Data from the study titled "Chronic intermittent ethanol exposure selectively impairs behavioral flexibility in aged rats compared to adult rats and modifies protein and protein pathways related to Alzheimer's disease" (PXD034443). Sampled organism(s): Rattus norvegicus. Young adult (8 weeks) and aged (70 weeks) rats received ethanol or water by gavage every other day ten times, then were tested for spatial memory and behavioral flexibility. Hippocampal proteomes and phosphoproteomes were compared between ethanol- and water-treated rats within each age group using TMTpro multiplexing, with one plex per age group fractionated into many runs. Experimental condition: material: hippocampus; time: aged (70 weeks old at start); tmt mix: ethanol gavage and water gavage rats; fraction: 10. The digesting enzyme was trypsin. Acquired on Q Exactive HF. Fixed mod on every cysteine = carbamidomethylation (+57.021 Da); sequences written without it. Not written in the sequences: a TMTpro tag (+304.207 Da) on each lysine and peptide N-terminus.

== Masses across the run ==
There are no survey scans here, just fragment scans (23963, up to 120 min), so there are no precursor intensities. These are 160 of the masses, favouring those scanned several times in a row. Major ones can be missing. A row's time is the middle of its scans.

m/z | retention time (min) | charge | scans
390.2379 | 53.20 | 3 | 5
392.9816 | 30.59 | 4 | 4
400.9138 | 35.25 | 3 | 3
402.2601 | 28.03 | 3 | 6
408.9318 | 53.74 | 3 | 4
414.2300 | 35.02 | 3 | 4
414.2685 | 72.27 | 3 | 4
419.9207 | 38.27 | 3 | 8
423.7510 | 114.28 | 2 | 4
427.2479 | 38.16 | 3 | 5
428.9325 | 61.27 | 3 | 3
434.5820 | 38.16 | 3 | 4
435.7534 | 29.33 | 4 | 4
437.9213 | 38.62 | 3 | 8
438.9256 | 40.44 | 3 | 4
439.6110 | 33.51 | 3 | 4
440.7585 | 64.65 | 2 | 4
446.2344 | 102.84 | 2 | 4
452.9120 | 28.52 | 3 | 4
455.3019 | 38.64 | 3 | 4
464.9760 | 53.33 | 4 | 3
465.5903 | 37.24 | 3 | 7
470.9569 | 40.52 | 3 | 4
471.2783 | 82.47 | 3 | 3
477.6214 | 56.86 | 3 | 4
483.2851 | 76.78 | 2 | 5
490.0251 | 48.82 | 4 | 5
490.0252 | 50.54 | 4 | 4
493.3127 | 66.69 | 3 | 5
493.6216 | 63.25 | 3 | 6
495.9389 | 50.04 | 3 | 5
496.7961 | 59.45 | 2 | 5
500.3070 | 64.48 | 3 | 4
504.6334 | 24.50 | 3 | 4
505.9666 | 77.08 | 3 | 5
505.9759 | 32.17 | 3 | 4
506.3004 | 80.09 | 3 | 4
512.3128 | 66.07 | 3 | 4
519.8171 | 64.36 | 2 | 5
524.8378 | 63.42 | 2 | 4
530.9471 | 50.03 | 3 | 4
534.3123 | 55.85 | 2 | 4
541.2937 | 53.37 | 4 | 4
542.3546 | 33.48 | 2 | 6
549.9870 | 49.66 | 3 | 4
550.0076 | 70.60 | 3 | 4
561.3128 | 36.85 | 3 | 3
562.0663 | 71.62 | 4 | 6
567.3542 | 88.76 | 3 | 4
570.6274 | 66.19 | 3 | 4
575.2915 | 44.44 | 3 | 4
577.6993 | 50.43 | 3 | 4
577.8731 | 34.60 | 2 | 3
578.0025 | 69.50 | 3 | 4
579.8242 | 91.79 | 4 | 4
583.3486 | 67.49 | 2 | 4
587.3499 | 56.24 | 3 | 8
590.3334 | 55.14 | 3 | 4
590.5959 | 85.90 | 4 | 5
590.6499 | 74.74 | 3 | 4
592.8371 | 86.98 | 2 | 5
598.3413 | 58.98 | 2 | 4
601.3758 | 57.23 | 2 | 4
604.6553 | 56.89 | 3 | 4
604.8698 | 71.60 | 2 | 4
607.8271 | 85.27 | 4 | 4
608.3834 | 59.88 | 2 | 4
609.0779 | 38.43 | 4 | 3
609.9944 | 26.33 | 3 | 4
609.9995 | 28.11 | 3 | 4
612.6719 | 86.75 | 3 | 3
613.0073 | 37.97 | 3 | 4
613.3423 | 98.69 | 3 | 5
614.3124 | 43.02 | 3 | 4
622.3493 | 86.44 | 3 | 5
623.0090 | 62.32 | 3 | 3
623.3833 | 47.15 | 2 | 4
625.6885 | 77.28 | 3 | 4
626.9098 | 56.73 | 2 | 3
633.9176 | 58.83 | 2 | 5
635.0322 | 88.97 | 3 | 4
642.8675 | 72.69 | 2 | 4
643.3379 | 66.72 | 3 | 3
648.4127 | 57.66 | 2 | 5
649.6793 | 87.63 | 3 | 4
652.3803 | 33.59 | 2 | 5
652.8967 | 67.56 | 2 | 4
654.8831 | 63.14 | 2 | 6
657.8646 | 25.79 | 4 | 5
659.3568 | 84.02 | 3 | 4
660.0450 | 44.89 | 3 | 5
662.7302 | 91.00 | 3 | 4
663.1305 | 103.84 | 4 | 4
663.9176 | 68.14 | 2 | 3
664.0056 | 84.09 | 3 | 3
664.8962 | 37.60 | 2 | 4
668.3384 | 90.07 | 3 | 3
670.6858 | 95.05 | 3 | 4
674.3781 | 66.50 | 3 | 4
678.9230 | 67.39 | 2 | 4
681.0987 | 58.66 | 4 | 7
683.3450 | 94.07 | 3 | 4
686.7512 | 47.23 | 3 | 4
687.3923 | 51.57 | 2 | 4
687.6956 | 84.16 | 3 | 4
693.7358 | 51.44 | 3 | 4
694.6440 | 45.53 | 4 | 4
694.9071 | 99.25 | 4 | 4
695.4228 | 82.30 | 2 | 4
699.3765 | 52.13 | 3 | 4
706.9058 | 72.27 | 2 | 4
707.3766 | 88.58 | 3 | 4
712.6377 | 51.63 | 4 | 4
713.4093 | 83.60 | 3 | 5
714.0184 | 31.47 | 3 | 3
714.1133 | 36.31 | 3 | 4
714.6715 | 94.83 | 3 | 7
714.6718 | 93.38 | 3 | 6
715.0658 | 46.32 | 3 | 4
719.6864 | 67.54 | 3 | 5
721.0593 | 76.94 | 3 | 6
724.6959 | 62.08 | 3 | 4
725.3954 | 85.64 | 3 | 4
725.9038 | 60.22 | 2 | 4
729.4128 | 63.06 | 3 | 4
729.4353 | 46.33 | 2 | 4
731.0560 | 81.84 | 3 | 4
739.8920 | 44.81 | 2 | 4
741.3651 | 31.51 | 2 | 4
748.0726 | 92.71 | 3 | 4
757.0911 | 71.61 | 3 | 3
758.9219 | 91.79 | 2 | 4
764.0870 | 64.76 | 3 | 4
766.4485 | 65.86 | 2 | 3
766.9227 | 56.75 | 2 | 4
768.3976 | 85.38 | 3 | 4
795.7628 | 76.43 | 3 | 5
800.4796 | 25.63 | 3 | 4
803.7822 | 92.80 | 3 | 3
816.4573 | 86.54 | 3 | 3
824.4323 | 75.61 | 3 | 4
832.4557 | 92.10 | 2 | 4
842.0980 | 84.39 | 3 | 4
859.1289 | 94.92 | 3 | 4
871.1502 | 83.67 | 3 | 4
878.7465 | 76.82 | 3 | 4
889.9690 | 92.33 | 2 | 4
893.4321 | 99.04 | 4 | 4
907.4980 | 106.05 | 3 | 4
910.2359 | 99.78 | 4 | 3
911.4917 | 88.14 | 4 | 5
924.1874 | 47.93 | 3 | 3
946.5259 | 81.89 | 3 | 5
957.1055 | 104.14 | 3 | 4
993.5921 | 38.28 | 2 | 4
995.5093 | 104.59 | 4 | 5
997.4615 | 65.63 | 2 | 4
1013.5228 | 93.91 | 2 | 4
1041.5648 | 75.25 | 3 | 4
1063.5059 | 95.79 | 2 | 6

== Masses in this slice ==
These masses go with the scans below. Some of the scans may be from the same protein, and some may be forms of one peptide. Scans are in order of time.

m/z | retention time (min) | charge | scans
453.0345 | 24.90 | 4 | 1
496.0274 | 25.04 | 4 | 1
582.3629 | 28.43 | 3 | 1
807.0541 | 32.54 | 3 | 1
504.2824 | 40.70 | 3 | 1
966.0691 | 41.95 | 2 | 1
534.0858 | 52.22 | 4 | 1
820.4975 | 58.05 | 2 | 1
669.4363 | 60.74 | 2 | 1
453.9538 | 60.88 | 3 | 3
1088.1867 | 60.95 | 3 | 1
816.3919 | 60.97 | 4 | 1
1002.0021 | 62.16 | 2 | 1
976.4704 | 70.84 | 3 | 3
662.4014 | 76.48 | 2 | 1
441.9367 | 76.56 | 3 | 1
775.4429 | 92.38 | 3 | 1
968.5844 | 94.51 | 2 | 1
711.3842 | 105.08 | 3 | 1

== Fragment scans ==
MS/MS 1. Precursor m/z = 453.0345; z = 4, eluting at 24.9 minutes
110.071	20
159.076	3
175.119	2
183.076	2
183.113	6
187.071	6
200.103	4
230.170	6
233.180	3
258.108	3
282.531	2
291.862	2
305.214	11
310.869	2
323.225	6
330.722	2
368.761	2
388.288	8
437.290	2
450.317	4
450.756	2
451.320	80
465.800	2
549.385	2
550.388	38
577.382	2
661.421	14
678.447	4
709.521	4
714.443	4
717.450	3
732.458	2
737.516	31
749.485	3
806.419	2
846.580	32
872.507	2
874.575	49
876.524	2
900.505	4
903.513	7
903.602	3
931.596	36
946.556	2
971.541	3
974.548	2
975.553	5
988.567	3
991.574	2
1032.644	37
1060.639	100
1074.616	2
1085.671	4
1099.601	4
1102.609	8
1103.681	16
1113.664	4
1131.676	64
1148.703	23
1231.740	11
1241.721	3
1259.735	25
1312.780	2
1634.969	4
Interpretation: KHGEAQVK
ID confidence: 0.99
Peaks accounted for: 1060.639 b4; 451.320 y1; 1131.676 b5; 874.575 b2; 550.388 y2; 1032.644 a4; 931.596 b3; 846.580 a2; 737.516 b1; 1259.735 b6; 110.071 immonium H; 1103.681 a5; 661.421 y3-17; 1231.740 a6; 305.214 cleaved tag; 187.071 int. GE; 678.447 y3; 1113.664 b5-18; 709.521 a1; 200.103 int. AQ; 903.602 a3; 749.485 y4; 159.076 int. GE-28; 258.108 int. GEA; 1241.721 b6-18; 732.458 y4-17

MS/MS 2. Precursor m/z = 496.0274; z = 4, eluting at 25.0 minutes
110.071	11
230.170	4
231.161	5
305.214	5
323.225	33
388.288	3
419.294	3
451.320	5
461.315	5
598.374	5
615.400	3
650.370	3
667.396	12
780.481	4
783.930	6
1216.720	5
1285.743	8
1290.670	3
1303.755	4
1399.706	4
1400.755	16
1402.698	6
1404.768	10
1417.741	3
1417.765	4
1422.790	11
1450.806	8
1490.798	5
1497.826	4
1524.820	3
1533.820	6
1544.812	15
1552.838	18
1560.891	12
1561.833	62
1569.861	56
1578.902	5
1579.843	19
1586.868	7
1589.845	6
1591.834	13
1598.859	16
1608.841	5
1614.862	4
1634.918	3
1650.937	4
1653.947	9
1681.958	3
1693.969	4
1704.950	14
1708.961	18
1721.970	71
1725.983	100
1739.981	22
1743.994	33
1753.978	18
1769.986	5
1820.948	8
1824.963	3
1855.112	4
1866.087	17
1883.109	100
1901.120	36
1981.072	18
Interpretation: no confident match

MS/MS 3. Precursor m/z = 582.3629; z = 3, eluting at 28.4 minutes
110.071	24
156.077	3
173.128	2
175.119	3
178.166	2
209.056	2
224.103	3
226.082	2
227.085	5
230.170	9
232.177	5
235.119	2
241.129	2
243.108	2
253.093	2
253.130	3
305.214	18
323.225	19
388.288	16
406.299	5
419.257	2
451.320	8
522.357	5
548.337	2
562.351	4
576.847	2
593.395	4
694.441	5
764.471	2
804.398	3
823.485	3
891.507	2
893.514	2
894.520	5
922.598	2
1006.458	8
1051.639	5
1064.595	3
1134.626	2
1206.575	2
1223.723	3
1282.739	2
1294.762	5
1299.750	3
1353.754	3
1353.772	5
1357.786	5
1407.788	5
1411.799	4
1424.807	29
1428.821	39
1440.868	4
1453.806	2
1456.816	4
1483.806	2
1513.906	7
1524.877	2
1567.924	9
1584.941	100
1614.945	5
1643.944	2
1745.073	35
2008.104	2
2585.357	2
Interpretation: NKAETAAK
ID confidence: 0.90
Peaks accounted for: 1745.073 precursor; 305.214 cleaved tag; 451.320 y1; 694.441 y4; 894.520 y6; 522.357 y2; 1051.639 b4; 1294.762 b7; 593.395 y3; 1223.723 b6; 823.485 y5; 922.598 b3; 576.847 b5(2+); 419.257 b1

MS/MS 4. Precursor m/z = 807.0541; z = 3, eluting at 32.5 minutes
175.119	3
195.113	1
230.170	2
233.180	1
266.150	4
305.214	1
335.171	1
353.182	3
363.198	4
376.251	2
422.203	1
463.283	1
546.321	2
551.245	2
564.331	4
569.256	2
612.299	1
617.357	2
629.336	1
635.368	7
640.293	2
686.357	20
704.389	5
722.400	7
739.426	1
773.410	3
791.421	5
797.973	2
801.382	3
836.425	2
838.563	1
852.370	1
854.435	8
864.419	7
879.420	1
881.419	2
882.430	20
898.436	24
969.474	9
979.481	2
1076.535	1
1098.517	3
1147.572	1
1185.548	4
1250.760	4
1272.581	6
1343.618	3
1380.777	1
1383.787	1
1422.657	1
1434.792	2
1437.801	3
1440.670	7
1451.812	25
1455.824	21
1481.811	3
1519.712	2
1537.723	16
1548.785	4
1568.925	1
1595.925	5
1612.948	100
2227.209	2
Interpretation: ASTASCPPASSEAPDGPTNAAR
ID confidence: 0.99
Peaks accounted for: 898.436 y9; 686.357 y7; 882.430 b6; 1537.723 y16; 969.474 y10; 854.435 a6; 1440.670 y15; 635.368 b4; 722.400 b5; 864.419 b6-18; 1272.581 y13; 704.389 b5-18; 1185.548 y12; 266.150 int. PPA; 564.331 b3; 175.119 y1; 1098.517 y11; 353.182 int. PPAS; 801.382 y8; 1343.618 y14; 1519.712 y16-18; 617.357 b4-18; 376.251 b1; 569.256 int. PPASSE; 546.321 b3-18; 979.481 b7; 629.336 y6; 1422.657 y15-18; 335.171 y7-17(2+); 1147.572 b9; 463.283 b2; 195.113 int. PP; 1076.535 b8; 305.214 cleaved tag

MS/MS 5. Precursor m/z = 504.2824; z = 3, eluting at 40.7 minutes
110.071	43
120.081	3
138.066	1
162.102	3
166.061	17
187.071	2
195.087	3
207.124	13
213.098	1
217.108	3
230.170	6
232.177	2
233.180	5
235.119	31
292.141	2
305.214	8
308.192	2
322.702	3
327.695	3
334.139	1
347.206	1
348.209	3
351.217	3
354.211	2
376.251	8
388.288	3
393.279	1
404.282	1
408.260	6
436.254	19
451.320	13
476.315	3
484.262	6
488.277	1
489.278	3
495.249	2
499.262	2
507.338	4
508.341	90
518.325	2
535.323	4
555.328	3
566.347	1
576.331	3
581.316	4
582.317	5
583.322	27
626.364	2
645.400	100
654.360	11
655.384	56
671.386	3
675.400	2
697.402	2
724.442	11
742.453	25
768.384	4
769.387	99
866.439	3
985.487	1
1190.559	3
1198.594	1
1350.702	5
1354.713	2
Interpretation: MFADPHGK
ID confidence: 0.99
Peaks accounted for: 645.400 y3; 769.387 b4; 508.341 y2; 110.071 immonium H; 235.119 int. PH; 583.322 b2; 742.453 y4; 436.254 b1; 207.124 int. PH-28; 451.320 y1; 654.360 b3; 724.442 y4-18; 305.214 cleaved tag; 408.260 a1; 555.328 a2; 866.439 b5; 120.081 immonium F; 195.087 int. HG; 292.141 int. PHG; 187.071 int. AD; 626.364 a3; 985.487 b6-18; 334.139 int. FAD

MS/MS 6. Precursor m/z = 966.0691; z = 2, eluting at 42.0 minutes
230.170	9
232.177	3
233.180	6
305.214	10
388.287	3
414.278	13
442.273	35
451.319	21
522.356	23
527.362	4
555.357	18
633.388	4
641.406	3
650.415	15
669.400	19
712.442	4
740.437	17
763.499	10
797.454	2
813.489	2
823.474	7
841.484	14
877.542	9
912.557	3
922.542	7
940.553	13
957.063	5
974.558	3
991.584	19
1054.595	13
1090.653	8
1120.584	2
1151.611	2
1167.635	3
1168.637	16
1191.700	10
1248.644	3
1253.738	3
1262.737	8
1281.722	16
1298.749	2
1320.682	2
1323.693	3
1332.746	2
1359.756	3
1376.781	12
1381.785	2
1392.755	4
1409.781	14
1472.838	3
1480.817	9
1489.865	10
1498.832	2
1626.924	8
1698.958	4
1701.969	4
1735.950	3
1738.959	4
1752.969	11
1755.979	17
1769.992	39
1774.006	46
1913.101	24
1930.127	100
Interpretation: HLNATVNNLQAK
ID confidence: 0.99
Peaks accounted for: 442.273 b1; 522.356 y2; 451.319 y1; 991.584 y6; 669.400 b3; 555.357 b2; 740.437 b4; 1168.637 b8; 1281.722 b9; 650.415 y3; 841.484 b5; 1409.781 b10; 1054.595 b7; 940.553 b6; 414.278 a1; 1376.781 y10; 1191.700 y8; 1489.865 y11; 763.499 y4; 305.214 cleaved tag; 877.542 y5; 1480.817 b11; 1090.653 y7; 1262.737 y9; 823.474 b5-18; 922.542 b6-18; 957.063 precursor-18(2+); 712.442 a4; 633.388 y3-17; 527.362 a2; 1392.755 b10-17; 1359.756 y10-17; 912.557 a6; 974.558 y6-17; 1472.838 y11-17; 641.406 a3; 1151.611 b8-17; 1381.785 a10; 813.489 a5

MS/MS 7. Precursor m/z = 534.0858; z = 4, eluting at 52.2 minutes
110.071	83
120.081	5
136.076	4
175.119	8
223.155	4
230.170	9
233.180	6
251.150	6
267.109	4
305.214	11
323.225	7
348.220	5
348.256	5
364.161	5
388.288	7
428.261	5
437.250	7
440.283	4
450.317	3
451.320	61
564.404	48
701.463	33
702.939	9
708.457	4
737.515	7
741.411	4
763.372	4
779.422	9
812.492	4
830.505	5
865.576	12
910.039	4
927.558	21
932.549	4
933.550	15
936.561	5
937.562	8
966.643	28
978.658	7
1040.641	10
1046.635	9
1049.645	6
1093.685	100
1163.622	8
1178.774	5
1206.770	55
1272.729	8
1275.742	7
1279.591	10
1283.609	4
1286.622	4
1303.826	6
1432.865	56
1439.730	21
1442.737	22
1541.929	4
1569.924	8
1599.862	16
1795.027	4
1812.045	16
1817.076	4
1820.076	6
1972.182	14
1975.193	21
Interpretation: KQLDLPEHLK
ID confidence: 0.99
Peaks accounted for: 1093.685 b4; 110.071 immonium H; 451.320 y1; 1432.865 b7; 1206.770 b5; 564.404 y2; 701.463 y3; 927.558 y5; 865.576 b2; 305.214 cleaved tag; 1040.641 y6; 1569.924 b8; 978.658 b3; 737.515 b1; 1303.826 b6; 251.150 int. HL; 830.505 y4; 1178.774 a5; 364.161 int. PEH; 223.155 int. HL-28; 267.109 int. EH; 812.492 y4-18; 1541.929 a8

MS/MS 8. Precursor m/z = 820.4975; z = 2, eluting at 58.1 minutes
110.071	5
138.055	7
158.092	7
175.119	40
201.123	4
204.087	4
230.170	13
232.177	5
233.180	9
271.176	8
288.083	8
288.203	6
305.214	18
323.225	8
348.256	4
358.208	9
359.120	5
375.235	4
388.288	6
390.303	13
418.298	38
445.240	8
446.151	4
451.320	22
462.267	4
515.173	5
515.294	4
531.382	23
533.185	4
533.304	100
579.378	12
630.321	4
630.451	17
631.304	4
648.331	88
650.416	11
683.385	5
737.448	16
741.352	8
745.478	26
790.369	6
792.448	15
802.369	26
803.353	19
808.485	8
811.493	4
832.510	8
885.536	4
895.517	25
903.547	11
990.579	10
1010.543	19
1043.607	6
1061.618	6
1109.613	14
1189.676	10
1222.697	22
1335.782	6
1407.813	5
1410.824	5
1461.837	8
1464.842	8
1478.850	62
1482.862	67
Interpretation: ILVN(deam)SASAQK
ID confidence: 0.99
Peaks accounted for: 418.298 b1; 745.478 b4; 895.517 y6; 531.382 b2; 451.320 y1; 1222.697 y9; 1010.543 y7; 305.214 cleaved tag; 630.451 b3; 737.448 y4; 1109.613 y8; 390.303 a1; 579.378 y2; 903.547 b6; 650.416 y3; 990.579 b7; 1189.676 b9; 832.510 b5; 808.485 y5; 1061.618 b8; 1043.607 b8-18; 811.493 precursor-18(2+); 885.536 b6-18

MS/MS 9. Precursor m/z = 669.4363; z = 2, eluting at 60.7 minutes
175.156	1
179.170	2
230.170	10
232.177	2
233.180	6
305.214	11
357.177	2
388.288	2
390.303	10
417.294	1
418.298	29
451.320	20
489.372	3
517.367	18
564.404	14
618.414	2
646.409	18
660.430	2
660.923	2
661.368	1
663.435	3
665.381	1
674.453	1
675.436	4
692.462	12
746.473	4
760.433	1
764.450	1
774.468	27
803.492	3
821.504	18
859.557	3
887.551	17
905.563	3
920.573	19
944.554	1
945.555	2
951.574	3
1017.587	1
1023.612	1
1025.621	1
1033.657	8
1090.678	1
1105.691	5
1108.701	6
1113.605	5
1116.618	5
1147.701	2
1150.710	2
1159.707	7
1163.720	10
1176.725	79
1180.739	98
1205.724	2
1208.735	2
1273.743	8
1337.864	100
Interpretation: LLDGALK
ID confidence: 0.75
Alternatives: anything else - 0.25
Peaks accounted for: 1337.864 precursor; 418.298 b1; 774.468 b5; 451.320 y1; 920.573 y6; 646.409 b3; 887.551 b6; 564.404 y2; 692.462 y4; 305.214 cleaved tag; 390.303 a1; 675.436 y4-17; 746.473 a5; 859.557 a6; 660.923 precursor-17(2+); 618.414 a3; 660.430 precursor-18(2+); 357.177 int. LDGA; 674.453 y4-18

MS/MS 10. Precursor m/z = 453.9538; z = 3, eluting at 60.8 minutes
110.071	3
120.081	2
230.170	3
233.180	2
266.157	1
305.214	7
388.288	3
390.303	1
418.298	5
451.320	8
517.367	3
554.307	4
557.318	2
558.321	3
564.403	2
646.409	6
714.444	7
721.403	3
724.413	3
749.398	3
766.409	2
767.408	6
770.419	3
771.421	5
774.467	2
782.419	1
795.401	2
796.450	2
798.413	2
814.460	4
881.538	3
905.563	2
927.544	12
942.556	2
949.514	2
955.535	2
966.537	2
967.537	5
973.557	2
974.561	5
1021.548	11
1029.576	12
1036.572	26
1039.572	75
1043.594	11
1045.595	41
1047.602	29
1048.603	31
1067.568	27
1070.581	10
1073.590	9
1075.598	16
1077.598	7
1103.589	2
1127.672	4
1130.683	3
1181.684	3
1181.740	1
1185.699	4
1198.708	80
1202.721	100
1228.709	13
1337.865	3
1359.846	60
Interpretation: none found

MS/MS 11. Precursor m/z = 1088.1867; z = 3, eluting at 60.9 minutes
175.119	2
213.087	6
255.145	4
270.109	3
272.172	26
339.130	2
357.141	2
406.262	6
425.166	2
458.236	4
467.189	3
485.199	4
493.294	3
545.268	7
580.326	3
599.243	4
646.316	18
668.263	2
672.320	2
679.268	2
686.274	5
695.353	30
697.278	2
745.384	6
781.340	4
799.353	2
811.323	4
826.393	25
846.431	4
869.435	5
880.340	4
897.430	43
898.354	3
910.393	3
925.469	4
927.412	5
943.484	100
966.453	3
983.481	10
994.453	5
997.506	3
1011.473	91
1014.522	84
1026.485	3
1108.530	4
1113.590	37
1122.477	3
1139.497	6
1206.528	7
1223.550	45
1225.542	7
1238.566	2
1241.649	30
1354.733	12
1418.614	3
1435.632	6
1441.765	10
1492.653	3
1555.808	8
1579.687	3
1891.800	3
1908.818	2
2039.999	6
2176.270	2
Interpretation: TSSDMANPDPDGSQNSLQVAPTVTSGEPR
ID confidence: 0.99
Peaks accounted for: 943.484 y9; 1011.473 b7; 1014.522 y10; 1223.550 b9; 897.430 b6; 1113.590 y11; 1241.649 y12; 695.353 b4; 272.172 y2; 826.393 b5; 646.316 y6; 1354.733 y13; 1441.765 y14; 983.481 a7; 1555.808 y15; 1206.528 b9-17; 545.268 y5; 213.087 int. PD; 1435.632 b11; 2039.999 y20; 745.384 y7; 406.262 b1; 869.435 a6; 994.453 b7-17; 846.431 y8; 599.243 int. PDGSQN; 1108.530 b8; 485.199 int. PDGSQ; 255.145 y2-17; 925.469 y9-18; 458.236 y4; 580.326 b3; 270.109 int. PDG; 493.294 b2; 1579.687 b13; 1418.614 b11-17; 1891.800 b16-17; 1492.653 b12; 175.119 y1; 425.166 int. PDPD; 357.141 int. PDGS; 1908.818 b16

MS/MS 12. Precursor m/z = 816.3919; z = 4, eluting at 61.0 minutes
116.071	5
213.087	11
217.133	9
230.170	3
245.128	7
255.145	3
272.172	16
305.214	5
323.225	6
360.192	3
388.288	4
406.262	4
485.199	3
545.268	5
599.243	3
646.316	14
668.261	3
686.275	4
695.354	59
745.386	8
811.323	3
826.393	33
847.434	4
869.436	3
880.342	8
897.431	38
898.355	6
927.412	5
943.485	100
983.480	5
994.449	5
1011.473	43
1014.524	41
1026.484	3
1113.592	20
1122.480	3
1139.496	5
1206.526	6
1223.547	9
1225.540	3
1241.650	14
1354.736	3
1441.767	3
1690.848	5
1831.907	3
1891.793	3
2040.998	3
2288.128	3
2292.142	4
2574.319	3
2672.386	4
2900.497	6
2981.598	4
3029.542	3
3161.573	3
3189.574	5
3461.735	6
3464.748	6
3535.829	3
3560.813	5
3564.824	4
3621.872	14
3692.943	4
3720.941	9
The same neutral mass as scan 11, at another charge and at about the same time. Recurring here: that scan's y6, y7, y9, y10, y11, y12, y13 and y14.
Interpretation: TSSDMANPDPDGSQNSLQVAPTVTSGEPR
ID confidence: 0.99
Peaks accounted for: 943.485 y9; 695.354 b4; 1011.473 b7; 1014.524 y10; 897.431 b6; 826.393 b5; 1113.592 y11; 272.172 y2; 1241.650 y12; 646.316 y6; 213.087 int. PD; 1223.547 b9; 745.386 y7; 1206.526 b9-17; 994.449 b7-17; 545.268 y5; 983.480 a7; 305.214 cleaved tag; 406.262 b1; 869.436 a6; 1354.736 y13; 1891.793 b16-17; 255.145 y2-17; 599.243 int. PDGSQN; 485.199 int. PDGSQ; 1441.767 y14

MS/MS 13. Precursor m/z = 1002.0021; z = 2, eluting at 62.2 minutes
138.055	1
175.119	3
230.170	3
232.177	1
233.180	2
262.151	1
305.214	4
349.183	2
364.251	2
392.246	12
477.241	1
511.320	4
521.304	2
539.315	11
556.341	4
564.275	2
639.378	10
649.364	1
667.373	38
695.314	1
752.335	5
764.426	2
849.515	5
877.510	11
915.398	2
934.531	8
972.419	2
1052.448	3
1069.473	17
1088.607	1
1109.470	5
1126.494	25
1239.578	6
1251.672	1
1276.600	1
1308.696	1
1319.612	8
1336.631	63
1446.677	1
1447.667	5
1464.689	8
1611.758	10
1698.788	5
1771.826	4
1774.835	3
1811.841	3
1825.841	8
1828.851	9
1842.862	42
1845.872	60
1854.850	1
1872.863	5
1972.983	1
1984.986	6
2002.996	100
Interpretation: SFQPLGPGYGMSQSSR
ID confidence: 0.99
Peaks accounted for: 2002.996 precursor; 1336.631 y13; 667.373 b3; 1126.494 y11; 1069.473 y10; 392.246 b1; 539.315 b2; 877.510 b5; 639.378 a3; 1611.758 y15; 934.531 b6; 1319.612 y13-17; 1464.689 y14; 1239.578 y12; 752.335 y7; 1109.470 y11-17; 1447.667 y14-17; 849.515 a5; 511.320 a2; 305.214 cleaved tag; 175.119 y1; 1052.448 y10-17; 564.275 y5; 764.426 b4; 364.251 a1; 915.398 y8; 972.419 y9; 521.304 b2-18; 349.183 y3; 1251.672 b9; 477.241 y4; 1446.677 y14-18; 695.314 y6; 649.364 b3-18; 1088.607 b8; 1308.696 b10; 262.151 y2

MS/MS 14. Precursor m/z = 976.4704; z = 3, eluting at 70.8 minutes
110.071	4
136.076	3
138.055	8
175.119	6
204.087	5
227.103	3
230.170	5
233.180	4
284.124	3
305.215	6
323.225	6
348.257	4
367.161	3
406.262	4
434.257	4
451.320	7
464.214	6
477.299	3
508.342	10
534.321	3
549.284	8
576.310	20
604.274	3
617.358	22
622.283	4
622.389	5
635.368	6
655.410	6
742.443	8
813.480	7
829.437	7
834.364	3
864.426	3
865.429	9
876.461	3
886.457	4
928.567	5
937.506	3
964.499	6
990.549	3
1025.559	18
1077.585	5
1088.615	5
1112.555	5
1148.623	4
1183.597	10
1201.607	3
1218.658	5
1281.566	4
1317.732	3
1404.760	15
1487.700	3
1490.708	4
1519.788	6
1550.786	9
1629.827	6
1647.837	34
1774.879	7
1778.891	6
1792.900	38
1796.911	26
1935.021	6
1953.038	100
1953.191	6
Interpretation: TAGT(ph)PDGPEAPPGPDASPDASFGK
ID confidence: 0.60
Alternatives: TAGTPDGPEAPPGPDAS(ph)PDASFGK - 0.05; anything else - 0.35
Peaks accounted for (best match): 617.358 b4-98; 1025.559 y7; 508.342 y2; 1183.597 b10-98; 742.443 y4; 813.480 y5; 829.437 b6-98; 451.320 y1; 655.410 y3; 305.215 cleaved tag; 464.214 int. PPGPD; 1112.555 b9-98; 886.457 b7-98; 406.262 b1; 1281.566 b10; 477.299 b2; 284.124 int. GPE; 367.161 int. PDGP; 534.321 b3

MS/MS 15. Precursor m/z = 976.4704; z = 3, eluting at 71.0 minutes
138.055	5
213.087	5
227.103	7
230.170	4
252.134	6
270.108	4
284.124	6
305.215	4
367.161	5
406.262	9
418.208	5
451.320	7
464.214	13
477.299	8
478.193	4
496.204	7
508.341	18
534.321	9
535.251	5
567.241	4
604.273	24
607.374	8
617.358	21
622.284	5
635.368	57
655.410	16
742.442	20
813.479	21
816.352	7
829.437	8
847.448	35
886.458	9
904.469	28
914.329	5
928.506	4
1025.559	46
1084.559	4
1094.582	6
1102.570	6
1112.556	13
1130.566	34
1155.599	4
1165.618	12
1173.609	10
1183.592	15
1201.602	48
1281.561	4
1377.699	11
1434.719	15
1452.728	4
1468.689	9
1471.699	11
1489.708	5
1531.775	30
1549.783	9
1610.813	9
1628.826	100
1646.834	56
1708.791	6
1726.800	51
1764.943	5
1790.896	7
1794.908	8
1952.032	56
Interpretation: TAGTPDGPEAPPGPDAS(ph)PDASFGK
ID confidence: 0.98
Peaks accounted for: 1628.826 y14-98; 635.368 b4; 1726.800 y14; 1201.602 b10; 1025.559 y7; 847.448 b6; 1130.566 b9; 1531.775 b14-18; 904.469 b7; 617.358 b4-18; 813.479 y5; 742.442 y4; 508.341 y2; 655.410 y3; 1434.719 b13-18; 1183.592 b10-18; 1112.556 b9-18; 464.214 int. PPGPD; 1165.618 y9-98; 1377.699 b12-18; 1173.609 a10; 1549.783 b14; 406.262 b1; 534.321 b3; 886.458 b7-18; 607.374 a4; 829.437 b6-18; 477.299 b2; 496.204 int. PDGPE; 451.320 y1; 227.103 int. PE; 1094.582 y8-98; 284.124 int. GPE; 252.134 int. PPG; 1102.570 a9; 1708.791 y14-18; 367.161 int. PDGP; 535.251 int. PPGPDA; 213.087 int. PD; 1452.728 b13; 305.215 cleaved tag; 567.241 int. PDGPEA; 928.506 y6; 270.108 int. PDG

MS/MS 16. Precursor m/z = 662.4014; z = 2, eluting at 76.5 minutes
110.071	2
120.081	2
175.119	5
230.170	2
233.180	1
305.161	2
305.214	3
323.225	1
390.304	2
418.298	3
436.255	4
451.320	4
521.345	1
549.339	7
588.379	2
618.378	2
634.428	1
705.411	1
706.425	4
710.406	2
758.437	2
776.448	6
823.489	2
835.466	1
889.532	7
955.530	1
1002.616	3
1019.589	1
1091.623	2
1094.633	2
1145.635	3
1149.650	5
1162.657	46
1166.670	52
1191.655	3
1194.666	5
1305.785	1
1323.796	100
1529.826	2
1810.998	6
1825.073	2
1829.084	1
Interpretation: IAESALIFR
ID confidence: 0.90
Peaks accounted for: 1323.796 precursor; 889.532 b6; 776.448 b5; 175.119 y1; 706.425 y6; 418.298 b1; 305.214 cleaved tag; 1002.616 b7; 758.437 b5-18; 305.161 y2-17; 120.081 immonium F; 618.378 b3; 390.304 a1; 705.411 b4; 835.466 y7

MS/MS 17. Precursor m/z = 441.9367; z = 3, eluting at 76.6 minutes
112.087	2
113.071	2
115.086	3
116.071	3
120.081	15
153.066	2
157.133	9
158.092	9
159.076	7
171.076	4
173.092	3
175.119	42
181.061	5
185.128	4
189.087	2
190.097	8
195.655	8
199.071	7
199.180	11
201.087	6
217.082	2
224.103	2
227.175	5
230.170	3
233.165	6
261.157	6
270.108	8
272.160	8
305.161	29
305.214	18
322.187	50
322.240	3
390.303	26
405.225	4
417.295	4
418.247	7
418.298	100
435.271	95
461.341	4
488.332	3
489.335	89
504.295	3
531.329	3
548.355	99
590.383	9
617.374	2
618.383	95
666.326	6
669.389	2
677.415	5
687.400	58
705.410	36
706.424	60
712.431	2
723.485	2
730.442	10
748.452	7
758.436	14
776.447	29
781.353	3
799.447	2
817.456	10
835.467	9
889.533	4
The same neutral mass as scan 16, at another charge and at about the same time. Shared peaks include scan 16's b1, b3, b4, b5, b6, y1, y6 and y7.
Interpretation: IAESALIFR
ID confidence: 0.99
Peaks accounted for: 418.298 b1; 548.355 y4; 435.271 y3; 618.383 b3; 489.335 b2; 706.424 y6; 687.400 b4-18; 322.187 y2; 175.119 y1; 705.410 b4; 305.161 y2-17; 776.447 b5; 390.303 a1; 305.214 cleaved tag; 120.081 immonium F; 758.436 b5-18; 199.180 int. LI-28; 817.456 y7-18; 590.383 a3; 158.092 y1-17; 835.467 y7; 157.133 int. AL-28; 272.160 int. SAL; 199.071 int. ES-18; 748.452 a5; 418.247 y3-17; 159.076 int. SA; 201.087 int. AE; 677.415 a4; 227.175 int. LI; 461.341 a2; 185.128 int. AL; 889.533 b6; 531.329 y4-17; 173.092 int. AE-28; 189.087 int. ES-28; 112.087 immonium R-17; 217.082 int. ES

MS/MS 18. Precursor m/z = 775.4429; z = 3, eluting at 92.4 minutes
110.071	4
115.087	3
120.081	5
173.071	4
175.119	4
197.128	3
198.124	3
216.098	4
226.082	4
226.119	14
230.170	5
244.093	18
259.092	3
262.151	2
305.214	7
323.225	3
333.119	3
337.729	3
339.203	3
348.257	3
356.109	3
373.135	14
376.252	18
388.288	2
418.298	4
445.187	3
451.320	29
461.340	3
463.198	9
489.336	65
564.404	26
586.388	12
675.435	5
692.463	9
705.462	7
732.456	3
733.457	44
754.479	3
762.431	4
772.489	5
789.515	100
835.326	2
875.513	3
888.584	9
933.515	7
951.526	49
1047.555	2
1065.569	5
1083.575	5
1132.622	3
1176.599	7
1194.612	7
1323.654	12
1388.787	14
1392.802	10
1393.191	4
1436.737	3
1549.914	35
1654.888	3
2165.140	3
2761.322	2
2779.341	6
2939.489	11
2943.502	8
Interpretation: ALPFW(diox)NEEIVPQIK
ID confidence: 0.90
Peaks accounted for: 789.515 y4; 489.336 b2; 951.526 b5; 733.457 b4; 451.320 y1; 564.404 y2; 244.093 int. NE; 376.252 b1; 226.119 int. PQ; 373.135 int. NEE; 1323.654 b8; 586.388 b3; 463.198 int. PFW(diox); 888.584 y5; 692.463 y3; 933.515 b5-18; 1176.599 b7-18; 1194.612 b7; 705.462 a4; 305.214 cleaved tag; 675.435 y3-17; 772.489 y4-17; 120.081 immonium F; 1065.569 b6; 226.082 int. NE-18; 216.098 int. NE-28; 1436.737 b9; 259.092 int. EE; 197.128 int. VP; 198.124 int. PQ-28; 333.119 int. W(diox)N; 348.257 a1; 461.340 a2; 339.203 int. PQI; 1047.555 b6-18; 835.326 int. PFW(diox)NEE

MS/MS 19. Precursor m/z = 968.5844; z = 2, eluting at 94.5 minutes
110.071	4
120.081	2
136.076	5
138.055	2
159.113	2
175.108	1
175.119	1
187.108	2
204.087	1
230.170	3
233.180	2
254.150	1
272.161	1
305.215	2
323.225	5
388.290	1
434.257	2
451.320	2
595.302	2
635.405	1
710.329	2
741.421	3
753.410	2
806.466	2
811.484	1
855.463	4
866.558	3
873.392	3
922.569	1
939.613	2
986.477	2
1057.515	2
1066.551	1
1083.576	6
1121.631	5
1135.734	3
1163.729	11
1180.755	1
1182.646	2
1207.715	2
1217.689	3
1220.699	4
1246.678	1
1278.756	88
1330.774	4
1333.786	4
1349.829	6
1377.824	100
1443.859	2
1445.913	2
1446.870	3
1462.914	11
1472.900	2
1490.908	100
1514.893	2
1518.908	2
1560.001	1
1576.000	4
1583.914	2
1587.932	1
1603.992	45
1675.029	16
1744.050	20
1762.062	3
Interpretation: EKTPVDVILASVG
ID confidence: 0.99
Peaks accounted for: 1490.908 b8; 1377.824 b7; 1278.756 b6; 1603.992 b9; 1744.050 b11-18; 1675.029 b10; 1163.729 b5; 1462.914 a8; 1349.829 a7; 1576.000 a9; 1135.734 a5; 866.558 b2; 1762.062 b11; 434.257 b1; 305.215 cleaved tag; 187.108 int. SV; 1472.900 b8-18; 159.113 int. SV-28; 939.613 a3; 175.108 y2; 254.150 int. LAS-18; 272.161 int. LAS

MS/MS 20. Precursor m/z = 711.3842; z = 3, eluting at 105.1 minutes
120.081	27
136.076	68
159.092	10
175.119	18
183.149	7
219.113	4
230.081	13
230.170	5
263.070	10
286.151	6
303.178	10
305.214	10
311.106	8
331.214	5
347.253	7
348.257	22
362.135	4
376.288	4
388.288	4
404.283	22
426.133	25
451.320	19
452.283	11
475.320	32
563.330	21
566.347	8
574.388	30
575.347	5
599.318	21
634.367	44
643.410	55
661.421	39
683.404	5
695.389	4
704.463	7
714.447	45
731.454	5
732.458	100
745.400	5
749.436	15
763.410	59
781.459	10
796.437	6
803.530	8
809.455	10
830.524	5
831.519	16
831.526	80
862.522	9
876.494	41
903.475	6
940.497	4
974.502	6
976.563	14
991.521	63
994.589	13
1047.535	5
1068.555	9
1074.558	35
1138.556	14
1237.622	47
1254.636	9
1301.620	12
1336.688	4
Interpretation: VAVSAVYM(ox)DLEAFLQR
ID confidence: 0.99
Peaks accounted for: 732.458 b5; 831.526 b6; 136.076 immonium Y; 991.521 y8; 763.410 y6; 643.410 b4-18; 1237.622 y10-64; 714.447 b5-18; 634.367 y5; 876.494 y7; 661.421 b4; 1074.558 y9-64; 475.320 b2; 574.388 b3; 120.081 immonium F; 426.133 int. YM(ox)D; 404.283 b1; 563.330 y4; 175.119 y1; 1138.556 y9; 994.589 b7; 1301.620 y10; 263.070 int. M(ox)D; 303.178 y2; 305.214 cleaved tag; 311.106 int. YM(ox); 803.530 a6; 704.463 a5; 974.502 y8-17; 286.151 y2-17; 745.400 y6-18; 376.288 a1; 1336.688 y11-64; 219.113 int. AF

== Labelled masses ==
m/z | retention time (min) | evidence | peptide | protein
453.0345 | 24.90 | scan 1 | KHGEAQVK | Pgam1
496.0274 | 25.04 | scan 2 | unassigned | -
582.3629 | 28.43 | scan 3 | NKAETAAK | Pgam1 (or a close relative)
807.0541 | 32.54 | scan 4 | ASTASCPPASSEAPDGPTNAAR | Pitpnm1
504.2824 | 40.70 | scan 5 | MFADPHGK | Clasp2
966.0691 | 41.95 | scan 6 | HLNATVNNLQAK | Rufy3
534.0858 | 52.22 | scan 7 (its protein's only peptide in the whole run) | KQLDLPEHLK | Rfk (rests on one peptide)
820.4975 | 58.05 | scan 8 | ILVN(deam)SASAQK | Clasp2
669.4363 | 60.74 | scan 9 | LLDGALK (uncertain) | Clasp2, if the peptide is right
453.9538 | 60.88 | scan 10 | unassigned | -
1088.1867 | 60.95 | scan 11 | TSSDMANPDPDGSQNSLQVAPTVTSGEPR | Pitpnm1
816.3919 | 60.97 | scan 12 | TSSDMANPDPDGSQNSLQVAPTVTSGEPR | Pitpnm1
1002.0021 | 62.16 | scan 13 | SFQPLGPGYGMSQSSR | Clasp2
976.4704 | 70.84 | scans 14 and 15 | TAGTPDGPEAPPGPDAS(ph)PDASFGK | Pitpnm1
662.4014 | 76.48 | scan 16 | IAESALIFR | Prune1
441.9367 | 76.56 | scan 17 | IAESALIFR | Prune1
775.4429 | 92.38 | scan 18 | ALPFW(diox)NEEIVPQIK | Pgam1
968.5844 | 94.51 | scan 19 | EKTPVDVILASVG | Copg2
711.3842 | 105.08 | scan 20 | VAVSAVYM(ox)DLEAFLQR | Prune1

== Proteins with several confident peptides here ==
- Scans 1, 3 and 18: 3 peptides of Phosphoglycerate mutase 1 (Pgam1, P25113). These scans cover residues 99-113 and 163-176 of its 254 residues. 1 of the peptides could also come from a close relative.
- Scans 4, 11, 12 and 15: 3 peptides of Membrane-associated phosphatidylinositol transfer protein 1 (Pitpnm1, Q5U2N3). These scans cover residues 284-307, 632-660 and 662-683 of its 1242 residues. Scan 14 may belong here too.
- Scans 5, 8 and 13: 3 peptides of CLIP-associating protein 2 (Clasp2, Q99JD4). These scans cover residues 489-498, 551-566 and 695-702 of its 1286 residues. Scan 9 may belong here too.
- Scans 16, 17 and 20: 2 peptides of Exopolyphosphatase PRUNE1 (Prune1, Q6AYG3). These scans cover residues 78-86 and 248-263 of its 454 residues.